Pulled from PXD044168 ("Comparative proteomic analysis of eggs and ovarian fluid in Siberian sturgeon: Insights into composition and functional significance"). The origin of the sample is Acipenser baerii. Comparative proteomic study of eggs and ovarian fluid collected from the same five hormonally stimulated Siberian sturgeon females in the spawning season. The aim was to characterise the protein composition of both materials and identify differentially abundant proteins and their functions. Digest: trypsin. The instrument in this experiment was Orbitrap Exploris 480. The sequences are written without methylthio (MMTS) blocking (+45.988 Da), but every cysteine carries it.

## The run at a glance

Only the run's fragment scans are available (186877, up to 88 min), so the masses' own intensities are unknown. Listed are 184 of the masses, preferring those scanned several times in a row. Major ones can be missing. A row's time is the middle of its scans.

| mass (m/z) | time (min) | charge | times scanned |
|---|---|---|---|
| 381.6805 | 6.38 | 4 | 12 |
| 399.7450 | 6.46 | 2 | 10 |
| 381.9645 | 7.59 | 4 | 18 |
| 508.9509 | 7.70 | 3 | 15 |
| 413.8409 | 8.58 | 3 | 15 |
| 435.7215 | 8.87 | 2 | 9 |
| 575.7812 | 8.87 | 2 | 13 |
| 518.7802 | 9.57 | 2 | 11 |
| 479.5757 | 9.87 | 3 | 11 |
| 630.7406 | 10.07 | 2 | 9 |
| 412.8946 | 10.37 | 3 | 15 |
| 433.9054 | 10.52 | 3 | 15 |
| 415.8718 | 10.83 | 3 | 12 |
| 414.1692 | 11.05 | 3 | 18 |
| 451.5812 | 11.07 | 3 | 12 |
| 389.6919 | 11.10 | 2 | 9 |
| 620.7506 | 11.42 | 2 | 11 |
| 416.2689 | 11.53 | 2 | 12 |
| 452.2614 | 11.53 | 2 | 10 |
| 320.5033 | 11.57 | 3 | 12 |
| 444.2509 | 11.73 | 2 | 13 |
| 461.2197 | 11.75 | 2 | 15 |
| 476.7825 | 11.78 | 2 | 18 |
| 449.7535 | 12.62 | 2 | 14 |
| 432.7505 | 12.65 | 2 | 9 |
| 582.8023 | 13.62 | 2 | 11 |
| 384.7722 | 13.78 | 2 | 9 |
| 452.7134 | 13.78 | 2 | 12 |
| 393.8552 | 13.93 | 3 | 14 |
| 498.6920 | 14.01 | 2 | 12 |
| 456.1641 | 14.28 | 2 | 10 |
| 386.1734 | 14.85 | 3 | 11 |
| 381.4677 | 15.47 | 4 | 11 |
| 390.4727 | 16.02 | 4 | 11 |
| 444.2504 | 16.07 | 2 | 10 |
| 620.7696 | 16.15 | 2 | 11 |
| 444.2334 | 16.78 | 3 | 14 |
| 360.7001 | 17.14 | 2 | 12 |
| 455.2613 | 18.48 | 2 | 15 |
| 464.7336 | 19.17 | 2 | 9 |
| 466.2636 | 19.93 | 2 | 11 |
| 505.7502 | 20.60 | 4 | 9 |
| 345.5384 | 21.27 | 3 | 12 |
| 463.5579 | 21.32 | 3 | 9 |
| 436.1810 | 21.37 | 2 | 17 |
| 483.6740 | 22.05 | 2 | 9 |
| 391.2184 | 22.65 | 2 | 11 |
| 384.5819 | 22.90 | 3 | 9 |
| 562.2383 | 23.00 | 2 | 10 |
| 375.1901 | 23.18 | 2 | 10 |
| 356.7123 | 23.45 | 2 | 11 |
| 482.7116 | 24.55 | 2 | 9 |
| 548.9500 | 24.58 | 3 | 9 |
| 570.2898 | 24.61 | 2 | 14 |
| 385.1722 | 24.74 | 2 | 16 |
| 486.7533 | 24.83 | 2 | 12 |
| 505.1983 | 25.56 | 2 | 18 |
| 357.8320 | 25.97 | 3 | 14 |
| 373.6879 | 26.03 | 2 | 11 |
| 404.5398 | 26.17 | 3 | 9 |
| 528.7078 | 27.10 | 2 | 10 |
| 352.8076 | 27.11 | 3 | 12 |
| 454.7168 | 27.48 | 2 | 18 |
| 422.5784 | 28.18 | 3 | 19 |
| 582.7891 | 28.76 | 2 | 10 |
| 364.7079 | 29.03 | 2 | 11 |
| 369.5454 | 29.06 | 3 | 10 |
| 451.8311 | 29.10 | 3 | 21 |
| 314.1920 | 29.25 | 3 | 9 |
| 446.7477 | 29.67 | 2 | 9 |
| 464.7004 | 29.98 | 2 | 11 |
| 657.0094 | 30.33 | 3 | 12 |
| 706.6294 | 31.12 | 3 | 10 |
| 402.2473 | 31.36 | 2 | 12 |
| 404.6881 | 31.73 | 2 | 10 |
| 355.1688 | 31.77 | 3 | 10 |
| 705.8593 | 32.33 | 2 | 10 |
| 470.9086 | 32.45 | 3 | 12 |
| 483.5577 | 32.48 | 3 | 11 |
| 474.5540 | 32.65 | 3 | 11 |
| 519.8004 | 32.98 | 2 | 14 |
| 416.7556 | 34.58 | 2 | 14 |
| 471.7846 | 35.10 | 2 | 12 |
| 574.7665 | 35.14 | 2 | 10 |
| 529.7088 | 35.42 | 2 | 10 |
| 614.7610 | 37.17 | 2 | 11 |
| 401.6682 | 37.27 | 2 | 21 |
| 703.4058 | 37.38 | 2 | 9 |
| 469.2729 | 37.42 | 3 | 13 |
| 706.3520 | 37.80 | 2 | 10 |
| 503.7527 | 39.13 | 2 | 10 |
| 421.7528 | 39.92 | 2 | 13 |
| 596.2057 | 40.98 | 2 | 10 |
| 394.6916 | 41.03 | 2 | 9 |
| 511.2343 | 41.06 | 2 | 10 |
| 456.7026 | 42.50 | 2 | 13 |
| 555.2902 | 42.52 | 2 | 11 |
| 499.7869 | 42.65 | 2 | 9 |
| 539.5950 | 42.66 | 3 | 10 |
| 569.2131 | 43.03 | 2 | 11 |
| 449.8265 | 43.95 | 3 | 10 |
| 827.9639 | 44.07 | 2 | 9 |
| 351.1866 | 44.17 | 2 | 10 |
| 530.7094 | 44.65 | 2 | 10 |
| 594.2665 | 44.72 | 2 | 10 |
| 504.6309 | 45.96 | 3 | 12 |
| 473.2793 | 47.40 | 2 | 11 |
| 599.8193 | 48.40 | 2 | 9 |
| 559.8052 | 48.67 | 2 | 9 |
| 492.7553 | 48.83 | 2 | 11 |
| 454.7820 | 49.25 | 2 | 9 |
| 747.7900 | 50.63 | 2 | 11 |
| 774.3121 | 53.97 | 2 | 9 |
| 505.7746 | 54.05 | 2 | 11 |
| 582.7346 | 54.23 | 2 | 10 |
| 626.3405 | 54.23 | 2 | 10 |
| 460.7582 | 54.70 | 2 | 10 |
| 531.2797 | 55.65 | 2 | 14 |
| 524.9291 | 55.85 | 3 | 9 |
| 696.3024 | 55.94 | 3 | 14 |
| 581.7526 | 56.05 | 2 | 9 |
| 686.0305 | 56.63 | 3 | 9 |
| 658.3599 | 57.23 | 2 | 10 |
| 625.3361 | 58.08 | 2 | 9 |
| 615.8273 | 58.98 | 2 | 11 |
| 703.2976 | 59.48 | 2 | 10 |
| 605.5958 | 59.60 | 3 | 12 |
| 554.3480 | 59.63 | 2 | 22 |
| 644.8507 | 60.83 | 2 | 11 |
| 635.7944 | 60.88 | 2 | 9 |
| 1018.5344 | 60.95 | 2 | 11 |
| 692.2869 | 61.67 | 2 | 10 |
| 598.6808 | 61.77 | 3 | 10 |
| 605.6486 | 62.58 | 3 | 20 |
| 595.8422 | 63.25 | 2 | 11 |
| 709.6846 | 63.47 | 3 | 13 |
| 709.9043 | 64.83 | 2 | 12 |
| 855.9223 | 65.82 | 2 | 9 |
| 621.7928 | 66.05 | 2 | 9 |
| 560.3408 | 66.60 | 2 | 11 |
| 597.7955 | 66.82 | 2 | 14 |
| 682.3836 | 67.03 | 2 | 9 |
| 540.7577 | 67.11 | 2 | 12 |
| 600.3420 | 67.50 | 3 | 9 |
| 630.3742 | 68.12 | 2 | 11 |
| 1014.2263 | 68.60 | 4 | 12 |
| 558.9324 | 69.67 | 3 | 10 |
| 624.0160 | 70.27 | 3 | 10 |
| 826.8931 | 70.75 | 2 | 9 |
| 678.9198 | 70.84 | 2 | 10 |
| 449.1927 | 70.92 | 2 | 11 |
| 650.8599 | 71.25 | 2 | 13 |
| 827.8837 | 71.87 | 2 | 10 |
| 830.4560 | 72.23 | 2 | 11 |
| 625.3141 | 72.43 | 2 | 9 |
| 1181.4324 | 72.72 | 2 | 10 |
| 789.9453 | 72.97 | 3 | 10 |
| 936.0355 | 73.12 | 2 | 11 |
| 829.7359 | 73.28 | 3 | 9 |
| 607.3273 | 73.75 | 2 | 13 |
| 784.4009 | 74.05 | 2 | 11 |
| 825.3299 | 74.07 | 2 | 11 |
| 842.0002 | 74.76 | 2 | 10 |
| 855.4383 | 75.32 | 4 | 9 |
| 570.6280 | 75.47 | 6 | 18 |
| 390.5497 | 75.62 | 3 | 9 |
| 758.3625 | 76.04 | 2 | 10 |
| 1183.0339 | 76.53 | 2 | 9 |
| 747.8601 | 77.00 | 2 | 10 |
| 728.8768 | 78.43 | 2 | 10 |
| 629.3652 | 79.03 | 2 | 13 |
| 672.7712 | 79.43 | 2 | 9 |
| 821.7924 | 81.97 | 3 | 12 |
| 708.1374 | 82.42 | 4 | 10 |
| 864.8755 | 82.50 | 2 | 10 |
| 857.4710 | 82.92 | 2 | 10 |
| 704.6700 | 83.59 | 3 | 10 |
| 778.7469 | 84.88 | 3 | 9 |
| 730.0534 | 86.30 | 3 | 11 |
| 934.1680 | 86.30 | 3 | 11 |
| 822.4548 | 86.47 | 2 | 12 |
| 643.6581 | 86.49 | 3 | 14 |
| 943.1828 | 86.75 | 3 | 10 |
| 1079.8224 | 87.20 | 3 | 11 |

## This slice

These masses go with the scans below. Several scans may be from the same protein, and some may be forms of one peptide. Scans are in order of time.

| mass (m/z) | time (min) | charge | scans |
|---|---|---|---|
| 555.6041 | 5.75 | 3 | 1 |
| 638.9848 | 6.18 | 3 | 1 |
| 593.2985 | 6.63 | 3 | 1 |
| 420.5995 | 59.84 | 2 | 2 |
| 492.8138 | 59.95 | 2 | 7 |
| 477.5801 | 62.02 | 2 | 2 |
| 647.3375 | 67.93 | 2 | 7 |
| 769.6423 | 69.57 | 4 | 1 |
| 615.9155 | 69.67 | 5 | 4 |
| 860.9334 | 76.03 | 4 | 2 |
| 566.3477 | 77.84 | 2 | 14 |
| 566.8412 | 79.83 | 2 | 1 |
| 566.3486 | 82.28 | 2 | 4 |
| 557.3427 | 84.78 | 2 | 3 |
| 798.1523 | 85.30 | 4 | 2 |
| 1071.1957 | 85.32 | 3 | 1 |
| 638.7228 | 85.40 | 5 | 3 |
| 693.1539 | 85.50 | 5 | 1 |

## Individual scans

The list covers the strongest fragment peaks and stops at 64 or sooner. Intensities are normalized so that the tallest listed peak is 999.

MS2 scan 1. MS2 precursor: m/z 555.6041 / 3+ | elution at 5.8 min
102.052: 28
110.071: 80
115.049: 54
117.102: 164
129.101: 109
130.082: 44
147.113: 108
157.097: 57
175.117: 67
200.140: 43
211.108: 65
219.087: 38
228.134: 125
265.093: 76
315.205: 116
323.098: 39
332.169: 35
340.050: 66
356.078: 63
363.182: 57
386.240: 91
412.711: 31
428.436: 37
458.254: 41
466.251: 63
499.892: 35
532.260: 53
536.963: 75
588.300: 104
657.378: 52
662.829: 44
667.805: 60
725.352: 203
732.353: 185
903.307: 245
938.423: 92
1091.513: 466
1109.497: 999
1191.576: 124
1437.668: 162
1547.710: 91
Peptide candidates:
1. VQNNQEQVHSDAPAK - high
Protein: Vitellogenin-like (AOXY_G13922, A0AAD8G1Q3, Acipenser oxyrinchus)
Assignments:
  110.071 immonium H
  129.101 y1-H2O
  147.113 y1
  200.140 a2
  211.108 b2-NH3
  228.134 b2
  315.205 y3
  363.182 y7^2
  386.240 y4
  412.711 y8^2
  532.260 y10-H2O^2
  588.300 y6
  725.352 y7
  1191.576 y11-H2O
  1437.668 y13
  1547.710 y14-H2O

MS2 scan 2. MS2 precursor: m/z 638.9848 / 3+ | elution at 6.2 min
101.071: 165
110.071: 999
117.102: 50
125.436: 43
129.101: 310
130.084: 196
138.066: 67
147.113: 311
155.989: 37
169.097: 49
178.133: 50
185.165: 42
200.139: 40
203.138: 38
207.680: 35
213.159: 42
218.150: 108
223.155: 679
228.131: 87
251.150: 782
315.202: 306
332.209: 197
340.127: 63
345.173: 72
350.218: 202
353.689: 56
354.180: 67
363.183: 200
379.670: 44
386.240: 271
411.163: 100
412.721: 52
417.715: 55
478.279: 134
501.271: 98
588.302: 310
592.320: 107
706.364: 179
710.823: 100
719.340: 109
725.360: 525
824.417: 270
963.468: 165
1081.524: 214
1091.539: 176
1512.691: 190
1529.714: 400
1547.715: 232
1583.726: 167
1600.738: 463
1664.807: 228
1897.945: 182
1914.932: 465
Compared with scan 1, the neutral mass is about 250.14 Da heavier. The peaks in common include that scan's y1, y3, y4, y6, y7, y7^2 and y8^2. Moved by the same mass: that scan's b2 to 478.279 (b4 here).
Peptide candidates:
1. HLVQNNQEQVHSDAPAK - high
Protein: Vitellogenin-like (AOXY_G13922, A0AAD8G1Q3, Acipenser oxyrinchus)
Assignments:
  101.071 immonium Q
  110.071 immonium H
  129.101 y1-H2O
  130.084 y1-NH3
  147.113 y1
  169.097 AP internal
  185.165 LV-CO internal
  200.139 y2-H2O
  213.159 LV internal
  218.150 y2
  223.155 a2
  251.150 b2
  315.202 y3
  332.209 b3-H2O
  340.127 HSD internal
  345.173 b6-NH3^2
  350.218 b3
  353.689 b6^2
  354.180 y7-H2O^2
  363.183 y7^2
  386.240 y4
  411.163 HSDA internal
  412.721 y8^2
  417.715 b7^2
  478.279 b4
  501.271 y5
  588.302 y6
  592.320 b5
  706.364 b6
  710.823 y13-NH3^2
  719.340 y13^2
  725.360 y7
  824.417 y8
  963.468 b8
  1081.524 y10
  1091.539 b9
  1512.691 b13-NH3
  1529.714 b13
  1547.715 y14-H2O
  1583.726 b14-NH3
  1600.738 b14
  1664.807 y15

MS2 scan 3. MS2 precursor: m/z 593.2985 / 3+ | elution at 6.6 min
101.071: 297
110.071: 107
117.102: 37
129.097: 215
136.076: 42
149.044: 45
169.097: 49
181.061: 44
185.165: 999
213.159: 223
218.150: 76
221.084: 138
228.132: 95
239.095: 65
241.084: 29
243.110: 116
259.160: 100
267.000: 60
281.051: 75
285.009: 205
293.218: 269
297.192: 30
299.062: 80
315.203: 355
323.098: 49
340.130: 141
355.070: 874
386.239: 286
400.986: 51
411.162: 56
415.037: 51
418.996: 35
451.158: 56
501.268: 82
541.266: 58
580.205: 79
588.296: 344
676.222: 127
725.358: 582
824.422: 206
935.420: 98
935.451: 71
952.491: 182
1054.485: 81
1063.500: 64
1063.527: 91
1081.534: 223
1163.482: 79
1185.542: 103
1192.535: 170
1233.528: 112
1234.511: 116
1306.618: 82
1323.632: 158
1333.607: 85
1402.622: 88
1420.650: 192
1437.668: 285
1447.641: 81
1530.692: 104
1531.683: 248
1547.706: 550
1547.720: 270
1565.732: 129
Against scan 1, the neutral mass is about 113.08 Da heavier. The peaks in common include scan 1's y3, y4, y6, y7 and y13.
Peptide candidates:
1. LVQNNQEQVHSDAPAK - high
Protein: Vitellogenin-like (AOXY_G13922, A0AAD8G1Q3, Acipenser oxyrinchus)
Assignments:
  101.071 immonium Q
  110.071 immonium H
  169.097 AP internal
  185.165 a2
  213.159 b2
  218.150 y2
  228.132 VQ internal
  243.110 QN internal
  297.192 y3-H2O
  315.203 y3
  386.239 y4
  411.162 HSDA internal
  501.268 y5
  541.266 y10^2
  588.296 y6
  725.358 y7
  824.422 y8
  935.451 y9-NH3
  952.491 y9
  1063.527 y10-H2O
  1081.534 y10
  1306.618 y12-NH3
  1323.632 y12
  1420.650 y13-NH3
  1437.668 y13
  1547.720 y14-H2O
  1565.732 y14

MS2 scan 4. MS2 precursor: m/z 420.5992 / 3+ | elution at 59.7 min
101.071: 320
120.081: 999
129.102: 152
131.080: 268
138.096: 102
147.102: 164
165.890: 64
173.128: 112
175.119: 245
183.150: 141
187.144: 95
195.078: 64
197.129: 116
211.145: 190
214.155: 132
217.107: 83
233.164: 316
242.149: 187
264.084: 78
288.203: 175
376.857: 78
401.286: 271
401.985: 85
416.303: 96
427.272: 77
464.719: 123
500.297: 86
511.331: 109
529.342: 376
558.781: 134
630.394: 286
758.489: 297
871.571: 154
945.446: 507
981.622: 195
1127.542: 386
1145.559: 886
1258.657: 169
Peptide candidates:
1. KFLQLTQLLR - high
Protein: Vitellogenin-like (AOXY_G13922, A0AAD8G1Q3, Acipenser oxyrinchus)
Assignments:
  101.071 immonium Q
  120.081 immonium F
  175.119 y1
  288.203 y2
  401.286 y3
  511.331 y4-H2O
  529.342 y4
  630.394 b5

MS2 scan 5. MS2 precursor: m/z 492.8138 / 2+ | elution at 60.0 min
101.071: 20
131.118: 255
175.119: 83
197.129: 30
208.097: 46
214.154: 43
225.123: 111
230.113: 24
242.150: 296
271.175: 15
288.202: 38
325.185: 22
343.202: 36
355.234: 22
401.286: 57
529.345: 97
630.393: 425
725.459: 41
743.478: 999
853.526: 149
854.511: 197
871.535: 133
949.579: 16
Against scan 4, this peptide measures about 275.16 Da lighter. Recurring here: scan 4's y1, y2, y3 and y4. Moved by the same mass: scan 4's b5 to 355.234 (b3 here).
Peptide candidates:
1. LQLTQLLR - high
Protein: Vitellogenin-like (AOXY_G13922, A0AAD8G1Q3, Acipenser oxyrinchus)
Assignments:
  101.071 immonium Q
  175.119 y1
  214.154 a2
  225.123 b2-NH3
  230.113 TQ internal
  242.150 b2
  271.175 y2-NH3
  288.202 y2
  355.234 b3
  401.286 y3
  529.345 y4
  630.393 y5
  725.459 y6-H2O
  743.478 y6
  853.526 y7-H2O
  854.511 y7-NH3
  871.535 y7

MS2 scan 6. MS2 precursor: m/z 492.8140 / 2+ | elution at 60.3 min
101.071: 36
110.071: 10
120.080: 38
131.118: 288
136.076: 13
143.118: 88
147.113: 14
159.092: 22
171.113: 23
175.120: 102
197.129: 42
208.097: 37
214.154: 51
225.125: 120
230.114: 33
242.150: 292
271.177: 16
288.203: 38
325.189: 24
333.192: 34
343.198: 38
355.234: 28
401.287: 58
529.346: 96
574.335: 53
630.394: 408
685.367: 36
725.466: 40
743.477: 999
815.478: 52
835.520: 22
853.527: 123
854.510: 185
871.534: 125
Same precursor as scan 5 and at about the same time. Shared peaks include scan 5's b3, y1, y2, y3, y4, y5, y6 and y7.
Peptide candidates:
1. LQLTQLLR - high
Protein: Vitellogenin-like (AOXY_G13922, A0AAD8G1Q3, Acipenser oxyrinchus)
Assignments:
  101.071 immonium Q
  175.120 y1
  214.154 a2
  225.125 b2-NH3
  230.114 TQ internal
  242.150 b2
  271.177 y2-NH3
  288.203 y2
  325.189 QLT-H2O internal
  343.198 QLT internal
  355.234 b3
  401.287 y3
  529.346 y4
  630.394 y5
  725.466 y6-H2O
  743.477 y6
  853.527 y7-H2O
  854.510 y7-NH3
  871.534 y7

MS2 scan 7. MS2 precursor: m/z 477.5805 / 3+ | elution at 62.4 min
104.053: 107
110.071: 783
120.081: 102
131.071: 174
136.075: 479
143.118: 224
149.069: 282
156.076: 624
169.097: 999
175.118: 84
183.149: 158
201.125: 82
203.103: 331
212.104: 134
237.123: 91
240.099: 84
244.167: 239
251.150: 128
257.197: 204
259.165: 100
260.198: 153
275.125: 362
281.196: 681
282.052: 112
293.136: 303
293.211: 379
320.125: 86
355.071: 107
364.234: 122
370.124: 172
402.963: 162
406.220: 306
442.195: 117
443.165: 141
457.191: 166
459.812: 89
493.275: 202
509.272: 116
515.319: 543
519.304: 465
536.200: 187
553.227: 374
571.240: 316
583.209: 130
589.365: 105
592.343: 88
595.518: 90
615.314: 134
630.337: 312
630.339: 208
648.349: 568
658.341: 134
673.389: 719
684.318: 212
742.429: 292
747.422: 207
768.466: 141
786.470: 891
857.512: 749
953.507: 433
Peptide candidates:
1. NPETEIVEILHH - high
Protein: Vitellogenin-like (AOXY_G13922, A0AAD8G1Q3, Acipenser oxyrinchus)
Assignments:
  110.071 immonium H
  156.076 y1
  212.104 b2
  275.125 y2-H2O
  293.136 y2
  364.234 ILH internal
  406.220 y3
  442.195 b4
  457.191 PETE internal
  493.275 EILH internal
  519.304 y4
  553.227 b5-H2O
  571.240 b5
  630.337 y5-H2O
  648.349 y5
  684.318 b6
  747.422 y6

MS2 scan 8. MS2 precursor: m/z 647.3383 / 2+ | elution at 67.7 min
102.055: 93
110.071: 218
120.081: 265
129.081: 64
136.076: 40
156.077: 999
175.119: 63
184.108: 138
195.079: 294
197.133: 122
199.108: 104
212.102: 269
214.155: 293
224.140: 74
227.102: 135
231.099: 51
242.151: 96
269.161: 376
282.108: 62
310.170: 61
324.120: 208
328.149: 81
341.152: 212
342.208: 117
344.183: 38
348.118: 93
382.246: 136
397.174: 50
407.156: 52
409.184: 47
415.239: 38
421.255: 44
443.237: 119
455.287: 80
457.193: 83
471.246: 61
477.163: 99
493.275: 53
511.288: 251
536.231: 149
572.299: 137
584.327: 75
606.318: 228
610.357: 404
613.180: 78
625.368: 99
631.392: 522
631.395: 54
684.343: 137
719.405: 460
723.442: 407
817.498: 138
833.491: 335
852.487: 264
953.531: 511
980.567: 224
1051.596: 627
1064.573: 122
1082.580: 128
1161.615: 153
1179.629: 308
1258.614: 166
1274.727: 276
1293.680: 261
Relative to scan 7, the neutral mass is about 137.06 Da lighter. Recurring here: that scan's b2 and y1. Moved by the same mass: scan 7's y3 to 269.161 (y2 here), y4 to 382.246 (y3 here), y5 to 511.288 (y4 here), y6 to 610.357 (y5 here).
Peptide candidates:
1. NPETEIVEILH - high
Protein: Vitellogenin-like (AOXY_G13922, A0AAD8G1Q3, Acipenser oxyrinchus)
Assignments:
  102.055 immonium E
  110.071 immonium H
  156.077 y1
  184.108 a2
  195.079 b2-NH3
  199.108 PE-CO internal
  212.102 b2
  227.102 PE internal
  231.099 ET internal
  269.161 y2
  324.120 b3-NH3
  328.149 PET internal
  344.183 TEI internal
  382.246 y3
  455.287 IVEI internal
  457.193 PETE internal
  471.246 EIVE internal
  493.275 y4-H2O
  511.288 y4
  610.357 y5
  723.442 y6
  852.487 y7
  953.531 y8
  1064.573 y9-H2O
  1082.580 y9
  1161.615 y10-H2O
  1179.629 y10
  1293.680 precursor

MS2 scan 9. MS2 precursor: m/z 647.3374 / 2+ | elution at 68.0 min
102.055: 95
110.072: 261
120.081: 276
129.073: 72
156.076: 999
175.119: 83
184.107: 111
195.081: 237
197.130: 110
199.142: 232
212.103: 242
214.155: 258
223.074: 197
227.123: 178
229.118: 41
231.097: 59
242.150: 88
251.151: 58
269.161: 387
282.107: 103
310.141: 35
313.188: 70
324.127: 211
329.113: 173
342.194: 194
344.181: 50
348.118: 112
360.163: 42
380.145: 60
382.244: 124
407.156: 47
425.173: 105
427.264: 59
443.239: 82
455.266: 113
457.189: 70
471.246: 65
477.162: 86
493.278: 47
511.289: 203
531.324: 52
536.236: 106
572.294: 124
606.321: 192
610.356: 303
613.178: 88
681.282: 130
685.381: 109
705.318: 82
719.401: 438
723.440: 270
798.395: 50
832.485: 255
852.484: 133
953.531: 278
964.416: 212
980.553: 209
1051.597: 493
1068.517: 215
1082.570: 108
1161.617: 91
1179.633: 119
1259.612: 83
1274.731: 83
The same precursor as scan 8 and at about the same time. The peaks in common include scan 8's y3, y4, y5, y6, y7, y8, y9 and y10.
Peptide candidates:
1. NPETEIVEILH - high
Protein: Vitellogenin-like (AOXY_G13922, A0AAD8G1Q3, Acipenser oxyrinchus)
Assignments:
  102.055 immonium E
  110.072 immonium H
  156.076 y1
  184.107 a2
  212.103 b2
  251.151 y2-H2O
  269.161 y2
  344.181 TEI internal
  382.244 y3
  471.246 EIVE internal
  493.278 y4-H2O
  511.289 y4
  610.356 y5
  723.440 y6
  852.484 y7
  953.531 y8
  1082.570 y9
  1161.617 y10-H2O
  1179.633 y10

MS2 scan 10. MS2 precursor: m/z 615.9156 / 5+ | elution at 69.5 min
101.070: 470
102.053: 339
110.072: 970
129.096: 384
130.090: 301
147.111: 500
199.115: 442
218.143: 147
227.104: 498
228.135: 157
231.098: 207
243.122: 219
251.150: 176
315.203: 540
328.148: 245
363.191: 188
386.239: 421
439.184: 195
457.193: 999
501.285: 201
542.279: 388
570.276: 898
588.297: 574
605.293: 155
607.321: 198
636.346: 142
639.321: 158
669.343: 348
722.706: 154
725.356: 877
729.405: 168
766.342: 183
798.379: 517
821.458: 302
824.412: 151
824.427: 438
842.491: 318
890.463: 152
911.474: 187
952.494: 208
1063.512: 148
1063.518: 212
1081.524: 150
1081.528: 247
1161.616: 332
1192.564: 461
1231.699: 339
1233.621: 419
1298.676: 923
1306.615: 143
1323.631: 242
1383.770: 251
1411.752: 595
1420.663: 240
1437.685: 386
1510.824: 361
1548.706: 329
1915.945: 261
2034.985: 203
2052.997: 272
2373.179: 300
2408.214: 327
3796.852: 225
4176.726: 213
Compared with scan 2, the neutral mass is about 1160.61 Da heavier. Shared peaks include that scan's y1, y3, y4, y6, y7, y8 and y10. Moved by the same mass: that scan's b2 to 1411.752 (b12 here), b3 to 1510.824 (b13 here).
Peptide candidates:
1. PETEIVEILHHLVQNNQEQVHSDAPAK - high
Protein: Vitellogenin-like (AOXY_G13922, A0AAD8G1Q3, Acipenser oxyrinchus)
Assignments:
  101.070 immonium Q
  110.072 immonium H
  147.111 y1
  227.104 b2
  228.135 VQ internal
  231.098 ET internal
  251.150 LH internal
  315.203 y3
  328.148 b3
  386.239 y4
  439.184 b4-H2O
  457.193 b4
  542.279 a5
  570.276 b5
  588.297 y6
  605.293 y11^2
  669.343 b6
  725.356 y7
  798.379 b7
  824.427 y8
  911.474 b8
  952.494 y9
  1063.518 y10-H2O
  1081.528 y10
  1161.616 b10
  1192.564 y11-NH3
  1298.676 b11
  1306.615 y12-NH3
  1323.631 y12
  1383.770 a12
  1411.752 b12
  1420.663 y13-NH3
  1437.685 y13
  1510.824 b13
  1548.706 y14-NH3
  2034.985 y18-NH3

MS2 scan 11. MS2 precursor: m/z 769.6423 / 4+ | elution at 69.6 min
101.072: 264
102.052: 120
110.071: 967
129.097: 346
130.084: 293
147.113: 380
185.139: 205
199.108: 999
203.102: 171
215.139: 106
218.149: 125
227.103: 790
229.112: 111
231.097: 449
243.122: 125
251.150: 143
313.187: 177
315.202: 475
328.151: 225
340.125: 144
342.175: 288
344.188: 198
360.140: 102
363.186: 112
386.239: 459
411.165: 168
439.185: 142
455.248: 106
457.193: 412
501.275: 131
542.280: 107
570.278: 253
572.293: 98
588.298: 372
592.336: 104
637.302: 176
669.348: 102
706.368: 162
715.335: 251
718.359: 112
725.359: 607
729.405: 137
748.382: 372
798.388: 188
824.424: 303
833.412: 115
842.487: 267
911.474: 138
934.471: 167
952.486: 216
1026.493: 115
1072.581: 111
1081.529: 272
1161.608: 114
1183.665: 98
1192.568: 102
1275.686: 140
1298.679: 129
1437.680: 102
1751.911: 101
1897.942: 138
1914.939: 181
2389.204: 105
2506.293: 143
The same neutral mass as scan 10, in a different charge state and at about the same time. Recurring here: scan 10's y3, y4, y6, y7, y8, y9, y10 and y13.
Peptide candidates:
1. PETEIVEILHHLVQNNQEQVHSDAPAK - high
Protein: Vitellogenin-like (AOXY_G13922, A0AAD8G1Q3, Acipenser oxyrinchus)
Assignments:
  101.072 immonium Q
  110.071 immonium H
  147.113 y1
  199.108 a2
  203.102 ET-CO internal
  218.149 y2
  227.103 b2
  231.097 ET internal
  251.150 LH internal
  315.202 y3
  328.151 b3
  340.125 HSD internal
  342.175 VQN internal
  360.140 ETE internal
  363.186 y7^2
  386.239 y4
  411.165 HSDA internal
  439.185 b4-H2O
  457.193 b4
  501.275 y5
  542.280 a5
  570.278 b5
  588.298 y6
  669.348 b6
  725.359 y7
  798.388 b7
  824.424 y8
  911.474 b8
  934.471 y9-H2O
  952.486 y9
  1026.493 y18^2
  1081.529 y10
  1161.608 b10
  1192.568 y11-NH3
  1298.679 b11
  1437.680 y13
  1897.942 y17-NH3
  1914.939 y17
  2389.204 y21-H2O
  2506.293 y22

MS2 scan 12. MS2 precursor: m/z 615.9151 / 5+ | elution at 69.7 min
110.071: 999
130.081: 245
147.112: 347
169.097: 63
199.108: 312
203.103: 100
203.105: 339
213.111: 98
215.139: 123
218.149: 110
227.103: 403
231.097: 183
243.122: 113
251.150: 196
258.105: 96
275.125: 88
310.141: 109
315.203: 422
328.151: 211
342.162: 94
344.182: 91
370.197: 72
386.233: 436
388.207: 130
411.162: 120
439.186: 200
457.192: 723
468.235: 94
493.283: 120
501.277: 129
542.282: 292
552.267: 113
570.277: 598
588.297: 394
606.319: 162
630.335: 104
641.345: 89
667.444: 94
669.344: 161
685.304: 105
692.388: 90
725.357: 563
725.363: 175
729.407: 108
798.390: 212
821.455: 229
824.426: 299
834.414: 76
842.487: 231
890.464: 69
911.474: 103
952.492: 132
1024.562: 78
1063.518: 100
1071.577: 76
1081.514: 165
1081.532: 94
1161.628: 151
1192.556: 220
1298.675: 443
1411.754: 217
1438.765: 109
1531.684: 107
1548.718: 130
The same neutral mass as scan 11, at another charge and at about the same time. Recurring here: scan 11's y2, y3, y4, y6, y7, y8, y9 and y10.
Peptide candidates:
1. PETEIVEILHHLVQNNQEQVHSDAPAK - high
Protein: Vitellogenin-like (AOXY_G13922, A0AAD8G1Q3, Acipenser oxyrinchus)
Assignments:
  110.071 immonium H
  147.112 y1
  169.097 AP internal
  199.108 a2
  203.103 ET-CO internal
  218.149 y2
  227.103 b2
  231.097 ET internal
  251.150 LH internal
  275.125 HH internal
  310.141 b3-H2O
  315.203 y3
  328.151 b3
  344.182 TEI internal
  386.233 y4
  388.207 LHH internal
  411.162 HSDA internal
  439.186 b4-H2O
  457.192 b4
  468.235 y9-NH3^2
  542.282 a5
  552.267 b5-H2O
  570.277 b5
  588.297 y6
  669.344 b6
  725.357 y7
  798.390 b7
  824.426 y8
  911.474 b8
  952.492 y9
  1024.562 b9
  1063.518 y10-H2O
  1081.532 y10
  1161.628 b10
  1192.556 y11-NH3
  1298.675 b11
  1411.754 b12
  1548.718 y14-NH3

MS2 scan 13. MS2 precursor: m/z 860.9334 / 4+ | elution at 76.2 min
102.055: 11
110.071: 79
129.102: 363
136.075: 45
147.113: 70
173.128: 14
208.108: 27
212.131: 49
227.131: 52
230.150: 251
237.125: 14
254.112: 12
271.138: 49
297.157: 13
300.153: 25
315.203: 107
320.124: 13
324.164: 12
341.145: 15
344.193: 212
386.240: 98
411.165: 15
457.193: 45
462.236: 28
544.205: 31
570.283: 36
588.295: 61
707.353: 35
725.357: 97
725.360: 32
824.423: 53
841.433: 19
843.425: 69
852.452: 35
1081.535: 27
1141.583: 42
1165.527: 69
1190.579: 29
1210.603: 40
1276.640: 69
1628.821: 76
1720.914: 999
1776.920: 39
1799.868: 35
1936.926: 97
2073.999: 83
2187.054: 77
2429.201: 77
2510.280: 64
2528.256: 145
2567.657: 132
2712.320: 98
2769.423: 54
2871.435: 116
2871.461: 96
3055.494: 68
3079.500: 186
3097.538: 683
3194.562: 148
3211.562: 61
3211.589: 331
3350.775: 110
Peptide candidates: unassigned

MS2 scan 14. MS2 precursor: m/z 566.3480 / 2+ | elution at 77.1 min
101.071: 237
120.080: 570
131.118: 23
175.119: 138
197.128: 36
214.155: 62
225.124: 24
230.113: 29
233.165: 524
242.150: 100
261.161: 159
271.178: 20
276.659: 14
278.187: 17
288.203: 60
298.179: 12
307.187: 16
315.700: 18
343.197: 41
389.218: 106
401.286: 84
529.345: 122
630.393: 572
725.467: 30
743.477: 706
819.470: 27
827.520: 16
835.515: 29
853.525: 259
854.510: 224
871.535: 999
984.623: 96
Compared with scan 4, this peptide measures about 128.09 Da lighter. Recurring here: scan 4's y1, y2, y3 and y4.
Peptide candidates:
1. FLQLTQLLR - high
Protein: Vitellogenin-like (AOXY_G13922, A0AAD8G1Q3, Acipenser oxyrinchus)
Assignments:
  101.071 immonium Q
  120.080 immonium F
  175.119 y1
  214.155 LQ-CO internal
  230.113 TQ internal
  233.165 a2
  242.150 LQ internal
  261.161 b2
  271.178 y2-NH3
  288.203 y2
  307.187 y5-NH3^2
  315.700 y5^2
  343.197 QLT internal
  389.218 b3
  401.286 y3
  529.345 y4
  630.393 y5
  725.467 y6-H2O
  743.477 y6
  853.525 y7-H2O
  854.510 y7-NH3
  871.535 y7
  984.623 y8

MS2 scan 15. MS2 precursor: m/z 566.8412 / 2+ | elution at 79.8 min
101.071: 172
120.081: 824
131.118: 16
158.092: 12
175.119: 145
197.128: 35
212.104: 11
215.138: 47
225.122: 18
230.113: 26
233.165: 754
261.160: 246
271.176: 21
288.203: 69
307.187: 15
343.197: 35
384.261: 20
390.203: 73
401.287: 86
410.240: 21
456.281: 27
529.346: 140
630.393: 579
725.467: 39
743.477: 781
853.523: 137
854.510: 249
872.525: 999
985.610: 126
Compared with scan 14, this peptide measures about 0.99 Da heavier. Shared peaks include that scan's b2, y1, y2, y3, y4, y5 and y6. Shifted by that mass: scan 14's b3 to 390.203, y7 to 872.525, y8 to 985.610.
Peptide candidates:
1. FLQ[+0.9840]LTQLLR - high
Protein: Vitellogenin-like (AOXY_G13922, A0AAD8G1Q3, Acipenser oxyrinchus)
Assignments:
  101.071 immonium Q
  120.081 immonium F
  158.092 y1-NH3
  175.119 y1
  197.128 LT-H2O internal
  212.104 TQ-H2O internal
  215.138 LT internal
  230.113 TQ internal
  233.165 a2
  261.160 b2
  271.176 y2-NH3
  288.203 y2
  307.187 y5-NH3^2
  343.197 LTQ internal
  384.261 y3-NH3
  390.203 b3
  401.287 y3
  456.281 LTQL internal
  529.346 y4
  630.393 y5
  725.467 y6-H2O
  743.477 y6
  854.510 y7-H2O
  872.525 y7
  985.610 y8

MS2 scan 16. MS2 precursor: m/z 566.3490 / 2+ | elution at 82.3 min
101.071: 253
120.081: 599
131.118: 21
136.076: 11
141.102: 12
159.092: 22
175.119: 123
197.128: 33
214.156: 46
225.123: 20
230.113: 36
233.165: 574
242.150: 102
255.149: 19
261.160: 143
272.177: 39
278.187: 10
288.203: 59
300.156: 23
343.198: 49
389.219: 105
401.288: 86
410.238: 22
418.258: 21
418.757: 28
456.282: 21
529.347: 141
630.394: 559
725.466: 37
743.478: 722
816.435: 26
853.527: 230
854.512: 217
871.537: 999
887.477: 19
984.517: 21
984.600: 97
Same precursor as scan 14, but 5 min later. Recurring here: scan 14's b3, y1, y2, y3, y4, y5, y6 and y7.
Peptide candidates:
1. FLQLTQLLR - high
Protein: Vitellogenin-like (AOXY_G13922, A0AAD8G1Q3, Acipenser oxyrinchus)
Assignments:
  101.071 immonium Q
  120.081 immonium F
  175.119 y1
  214.156 LQ-CO internal
  230.113 TQ internal
  233.165 a2
  242.150 LQ internal
  261.160 b2
  288.203 y2
  343.198 QLT internal
  389.219 b3
  401.288 y3
  456.282 LQLT internal
  529.347 y4
  630.394 y5
  725.466 y6-H2O
  743.478 y6
  853.527 y7-H2O
  854.512 y7-NH3
  871.537 y7

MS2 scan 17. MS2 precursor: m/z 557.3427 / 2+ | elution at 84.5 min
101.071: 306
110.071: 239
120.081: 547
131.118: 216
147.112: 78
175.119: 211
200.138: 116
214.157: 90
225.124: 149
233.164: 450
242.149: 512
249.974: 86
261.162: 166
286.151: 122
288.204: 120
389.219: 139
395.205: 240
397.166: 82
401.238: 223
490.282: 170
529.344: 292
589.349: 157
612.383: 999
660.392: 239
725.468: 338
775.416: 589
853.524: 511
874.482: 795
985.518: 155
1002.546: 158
Compared with scan 14, the neutral mass is about 18.01 Da lighter. Shared peaks include that scan's b2, b3, y1, y2 and y4. Moved by the same mass: that scan's y5 to 612.383, y6 to 725.468, y7 to 853.524.
Peptide candidates:
1. FLQLT[-18.0106]QLLR - fairly high
Protein: Vitellogenin-like (AOXY_G13922, A0AAD8G1Q3, Acipenser oxyrinchus)
Assignments:
  101.071 immonium Q
  120.081 immonium F
  175.119 y1
  214.157 LQ-CO internal
  233.164 a2
  242.149 LQ internal
  261.162 b2
  288.204 y2
  389.219 b3
  529.344 y4
  612.383 y5
  725.468 y6
  853.524 y7

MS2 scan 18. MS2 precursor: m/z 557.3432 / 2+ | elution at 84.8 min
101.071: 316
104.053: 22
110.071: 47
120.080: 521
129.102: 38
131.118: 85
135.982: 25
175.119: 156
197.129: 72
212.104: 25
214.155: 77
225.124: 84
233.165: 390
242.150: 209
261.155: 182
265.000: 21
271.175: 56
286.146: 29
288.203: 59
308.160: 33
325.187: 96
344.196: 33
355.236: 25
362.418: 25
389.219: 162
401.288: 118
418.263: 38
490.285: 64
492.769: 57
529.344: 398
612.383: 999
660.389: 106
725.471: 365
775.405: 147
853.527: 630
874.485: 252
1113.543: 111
The same precursor as scan 17 and at about the same time. Recurring here: that scan's b3, y1, y2, y4, y5, y6 and y7.
Peptide candidates:
1. FLQLT[-18.0106]QLLR - fairly high
Protein: Vitellogenin-like (AOXY_G13922, A0AAD8G1Q3, Acipenser oxyrinchus)
Assignments:
  101.071 immonium Q
  120.080 immonium F
  175.119 y1
  197.129 LT[-18.0106] internal
  212.104 T[-18.0106]Q internal
  214.155 LQ-CO internal
  233.165 a2
  242.150 LQ internal
  271.175 y2-NH3
  288.203 y2
  325.187 QLT[-18.0106] internal
  355.236 LQL internal
  389.219 b3
  401.288 y3
  418.263 y7-H2O^2
  529.344 y4
  612.383 y5
  725.471 y6
  853.527 y7

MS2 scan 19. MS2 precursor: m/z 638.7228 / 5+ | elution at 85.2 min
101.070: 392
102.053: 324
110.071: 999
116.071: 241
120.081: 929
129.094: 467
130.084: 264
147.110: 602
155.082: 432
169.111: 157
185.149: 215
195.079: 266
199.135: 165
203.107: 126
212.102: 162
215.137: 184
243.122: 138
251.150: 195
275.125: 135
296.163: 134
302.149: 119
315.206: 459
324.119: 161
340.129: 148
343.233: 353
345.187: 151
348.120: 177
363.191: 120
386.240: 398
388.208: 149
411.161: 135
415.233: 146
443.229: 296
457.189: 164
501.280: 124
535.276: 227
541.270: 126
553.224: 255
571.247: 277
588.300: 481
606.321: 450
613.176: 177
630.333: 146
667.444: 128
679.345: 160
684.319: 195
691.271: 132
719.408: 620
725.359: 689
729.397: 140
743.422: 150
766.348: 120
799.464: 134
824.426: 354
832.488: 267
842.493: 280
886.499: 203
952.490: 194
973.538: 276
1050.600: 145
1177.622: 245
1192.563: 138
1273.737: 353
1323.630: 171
Compared with scan 10, this peptide measures about 114.04 Da heavier. The peaks in common include scan 10's y3, y4, y6, y7, y8, y9 and y12. Moved by the same mass: scan 10's b5 to 684.319 (b6 here).
Peptide candidates:
1. NPETEIVEILHHLVQNNQEQVHSDAPAK - fairly high
Protein: Vitellogenin-like (AOXY_G13922, A0AAD8G1Q3, Acipenser oxyrinchus)
Assignments:
  101.070 immonium Q
  110.071 immonium H
  130.084 y1-NH3
  195.079 b2-NH3
  212.102 b2
  315.206 y3
  324.119 b3-NH3
  386.240 y4
  388.208 LHH internal
  411.161 HSDA internal
  541.270 y10^2
  553.224 b5-H2O
  571.247 b5
  588.300 y6
  684.319 b6
  725.359 y7
  766.348 b7-NH3
  824.426 y8
  952.490 y9
  1192.563 y11-NH3
  1323.630 y12

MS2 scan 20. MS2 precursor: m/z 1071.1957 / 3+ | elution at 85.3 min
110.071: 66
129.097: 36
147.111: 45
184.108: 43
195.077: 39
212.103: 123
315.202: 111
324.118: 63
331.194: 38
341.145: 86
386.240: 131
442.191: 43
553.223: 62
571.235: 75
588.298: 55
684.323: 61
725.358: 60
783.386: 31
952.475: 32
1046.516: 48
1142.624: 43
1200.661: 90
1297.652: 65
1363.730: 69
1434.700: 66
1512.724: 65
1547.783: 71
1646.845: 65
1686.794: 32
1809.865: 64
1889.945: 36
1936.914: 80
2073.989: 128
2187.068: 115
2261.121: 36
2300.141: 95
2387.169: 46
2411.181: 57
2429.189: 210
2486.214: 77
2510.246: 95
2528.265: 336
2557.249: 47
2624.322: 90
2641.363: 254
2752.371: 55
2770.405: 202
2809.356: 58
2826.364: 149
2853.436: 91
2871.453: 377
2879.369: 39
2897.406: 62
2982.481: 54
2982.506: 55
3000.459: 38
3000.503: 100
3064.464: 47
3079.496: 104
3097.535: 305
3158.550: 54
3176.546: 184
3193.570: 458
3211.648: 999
Peptide candidates: unassigned

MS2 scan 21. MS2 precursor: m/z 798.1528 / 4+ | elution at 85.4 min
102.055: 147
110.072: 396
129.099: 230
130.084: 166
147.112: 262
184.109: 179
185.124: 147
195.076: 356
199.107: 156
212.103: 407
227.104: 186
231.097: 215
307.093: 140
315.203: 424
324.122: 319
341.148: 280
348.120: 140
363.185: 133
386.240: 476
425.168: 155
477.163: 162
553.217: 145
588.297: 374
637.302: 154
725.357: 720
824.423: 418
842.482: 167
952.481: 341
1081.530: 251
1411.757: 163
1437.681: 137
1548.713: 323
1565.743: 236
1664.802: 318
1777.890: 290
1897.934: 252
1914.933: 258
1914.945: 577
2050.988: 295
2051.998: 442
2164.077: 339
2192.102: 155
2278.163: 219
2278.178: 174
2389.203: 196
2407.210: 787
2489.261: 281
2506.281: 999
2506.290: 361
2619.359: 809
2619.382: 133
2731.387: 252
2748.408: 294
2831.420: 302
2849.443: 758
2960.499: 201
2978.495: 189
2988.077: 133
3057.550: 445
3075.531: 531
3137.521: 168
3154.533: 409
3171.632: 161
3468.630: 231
Same neutral mass as scan 19, at another charge and at about the same time. The peaks in common include scan 19's b2, y3, y4, y6, y7, y8 and y9.
Peptide candidates:
1. NPETEIVEILHHLVQNNQEQVHSDAPAK - high
Protein: Vitellogenin-like (AOXY_G13922, A0AAD8G1Q3, Acipenser oxyrinchus)
Assignments:
  102.055 immonium E
  110.072 immonium H
  130.084 y1-NH3
  147.112 y1
  184.109 a2
  195.076 b2-NH3
  199.107 PE-CO internal
  212.103 b2
  227.104 PE internal
  231.097 ET internal
  315.203 y3
  324.122 b3-NH3
  341.148 b3
  363.185 y7^2
  386.240 y4
  425.168 b4-NH3
  553.217 b5-H2O
  588.297 y6
  725.357 y7
  824.423 y8
  952.481 y9
  1081.530 y10
  1437.681 y13
  1548.713 y14-NH3
  1565.743 y14
  1664.802 y15
  1777.890 y16
  1897.934 y17-NH3
  1914.945 y17
  2051.998 y18
  2278.163 y20
  2389.203 y21-H2O
  2407.210 y21
  2489.261 y22-NH3
  2506.281 y22
  2619.359 y23
  2731.387 y24-NH3
  2748.408 y24
  2831.420 y25-H2O
  2849.443 y25
  2960.499 y26-H2O
  2978.495 y26
  3057.550 y27-H2O
  3075.531 y27

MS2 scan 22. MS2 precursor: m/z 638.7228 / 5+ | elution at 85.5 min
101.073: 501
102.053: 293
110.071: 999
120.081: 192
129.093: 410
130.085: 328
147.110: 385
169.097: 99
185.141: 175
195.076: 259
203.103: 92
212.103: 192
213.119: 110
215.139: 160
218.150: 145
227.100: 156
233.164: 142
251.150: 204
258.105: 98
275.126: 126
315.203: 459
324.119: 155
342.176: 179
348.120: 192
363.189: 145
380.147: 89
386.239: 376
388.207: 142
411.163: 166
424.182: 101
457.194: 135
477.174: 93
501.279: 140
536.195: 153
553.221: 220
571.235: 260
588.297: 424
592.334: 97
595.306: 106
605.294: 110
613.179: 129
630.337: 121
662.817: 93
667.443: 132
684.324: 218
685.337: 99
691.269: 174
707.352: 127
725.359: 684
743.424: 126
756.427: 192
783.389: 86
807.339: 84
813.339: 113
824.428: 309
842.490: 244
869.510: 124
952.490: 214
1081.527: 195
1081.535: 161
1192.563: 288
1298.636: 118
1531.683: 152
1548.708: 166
Same precursor as scan 19 and at about the same time. Recurring here: that scan's b5, b6, y3, y4, y6, y7, y8 and y9.
Peptide candidates:
1. NPETEIVEILHHLVQNNQEQVHSDAPAK - high
Protein: Vitellogenin-like (AOXY_G13922, A0AAD8G1Q3, Acipenser oxyrinchus)
Assignments:
  110.071 immonium H
  130.085 y1-NH3
  147.110 y1
  169.097 AP internal
  195.076 b2-NH3
  212.103 b2
  218.150 y2
  251.150 LH internal
  275.126 HH internal
  315.203 y3
  324.119 b3-NH3
  342.176 VQN internal
  363.189 y7^2
  386.239 y4
  388.207 LHH internal
  411.163 HSDA internal
  424.182 b4-H2O
  457.194 PETE internal
  553.221 b5-H2O
  571.235 b5
  588.297 y6
  605.294 y11^2
  684.324 b6
  707.352 y7-H2O
  725.359 y7
  783.389 b7
  824.428 y8
  952.490 y9
  1081.527 y10
  1192.563 y11-NH3
  1548.708 y14-NH3

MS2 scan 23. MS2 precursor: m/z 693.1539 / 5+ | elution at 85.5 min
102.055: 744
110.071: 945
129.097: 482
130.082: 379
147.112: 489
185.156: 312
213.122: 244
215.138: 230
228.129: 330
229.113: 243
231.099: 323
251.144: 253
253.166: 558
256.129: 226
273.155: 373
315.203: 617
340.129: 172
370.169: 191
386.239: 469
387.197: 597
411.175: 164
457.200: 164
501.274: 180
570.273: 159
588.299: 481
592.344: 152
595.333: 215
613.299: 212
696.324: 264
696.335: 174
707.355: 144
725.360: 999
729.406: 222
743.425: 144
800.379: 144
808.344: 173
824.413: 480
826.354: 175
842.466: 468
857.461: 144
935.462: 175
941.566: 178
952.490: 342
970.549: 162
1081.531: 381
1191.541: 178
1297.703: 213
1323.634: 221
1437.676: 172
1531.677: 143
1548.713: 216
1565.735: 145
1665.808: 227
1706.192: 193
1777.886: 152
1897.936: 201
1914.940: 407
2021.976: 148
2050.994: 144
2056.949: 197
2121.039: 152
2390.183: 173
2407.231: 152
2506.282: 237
Against scan 21, the neutral mass is about 272.15 Da heavier. Recurring here: that scan's y9, y10, y13, y14, y16, y17, y21 and y22. Shifted by that mass: scan 21's b3 to 613.299 (b5 here).
Peptide candidates:
1. TK[+43.0058]NPETEIVEILHHLVQNNQEQVHSDAPAK - fairly high
Protein: Vitellogenin-like (AOXY_G13922, A0AAD8G1Q3, Acipenser oxyrinchus)
Assignments:
  102.055 immonium E
  110.071 immonium H
  147.112 y1
  231.099 ET internal
  256.129 b2-NH3
  273.155 b2
  315.203 y3
  340.129 HSD internal
  370.169 b3-NH3
  386.239 y4
  387.197 b3
  501.274 y5
  588.299 y6
  613.299 b5
  696.335 b6-H2O
  707.355 y7-H2O
  725.360 y7
  826.354 b7-NH3
  935.462 y9-NH3
  952.490 y9
  1081.531 y10
  1323.634 y12
  1437.676 y13
  1548.713 y14-NH3
  1565.735 y14
  1777.886 y16
  1897.936 y17-NH3
  1914.940 y17
  2390.183 y21-NH3
  2407.231 y21
  2506.282 y22

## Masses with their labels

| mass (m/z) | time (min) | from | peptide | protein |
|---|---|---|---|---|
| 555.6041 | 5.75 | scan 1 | VQNNQEQVHSDAPAK | Vitellogenin-like (A0AAD8G1Q3) |
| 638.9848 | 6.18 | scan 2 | HLVQNNQEQVHSDAPAK | Vitellogenin-like (A0AAD8G1Q3) |
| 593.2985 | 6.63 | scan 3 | LVQNNQEQVHSDAPAK | Vitellogenin-like (A0AAD8G1Q3) |
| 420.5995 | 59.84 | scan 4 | KFLQLTQLLR | Vitellogenin-like (A0AAD8G1Q3) |
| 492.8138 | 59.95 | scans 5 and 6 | LQLTQLLR | Vitellogenin-like (A0AAD8G1Q3) |
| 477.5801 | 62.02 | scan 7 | NPETEIVEILHH | Vitellogenin-like (A0AAD8G1Q3) |
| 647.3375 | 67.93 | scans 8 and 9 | NPETEIVEILH | Vitellogenin-like (A0AAD8G1Q3) |
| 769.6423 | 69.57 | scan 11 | PETEIVEILHHLVQNNQEQVHSDAPAK | Vitellogenin-like (A0AAD8G1Q3) |
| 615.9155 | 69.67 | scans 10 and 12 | PETEIVEILHHLVQNNQEQVHSDAPAK | Vitellogenin-like (A0AAD8G1Q3) |
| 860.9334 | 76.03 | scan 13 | no label | - |
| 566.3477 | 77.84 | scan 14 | FLQLTQLLR | Vitellogenin-like (A0AAD8G1Q3) |
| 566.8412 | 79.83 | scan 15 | FLQ[+0.9840]LTQLLR | Vitellogenin-like (A0AAD8G1Q3) |
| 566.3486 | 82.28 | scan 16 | FLQLTQLLR | Vitellogenin-like (A0AAD8G1Q3) |
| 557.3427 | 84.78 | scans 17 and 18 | FLQLT[-18.0106]QLLR | Vitellogenin-like (A0AAD8G1Q3) |
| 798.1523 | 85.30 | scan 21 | NPETEIVEILHHLVQNNQEQVHSDAPAK | Vitellogenin-like (A0AAD8G1Q3) |
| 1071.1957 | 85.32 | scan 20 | no label | - |
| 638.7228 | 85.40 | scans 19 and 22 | NPETEIVEILHHLVQNNQEQVHSDAPAK | Vitellogenin-like (A0AAD8G1Q3) |
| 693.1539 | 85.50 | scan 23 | TK[+43.0058]NPETEIVEILHHLVQNNQEQVHSDAPAK | Vitellogenin-like (A0AAD8G1Q3) |

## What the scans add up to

- Scans 1, 2, 3, 4, 5, 6, 7, 8, 9, 10, 11, 12, 14, 15, 16, 17, 18, 19, 21, 22 and 23: 11 peptides of Vitellogenin-like (AOXY_G13922, A0AAD8G1Q3, Acipenser oxyrinchus). These scans cover residues 303-341 of its 1749 residues.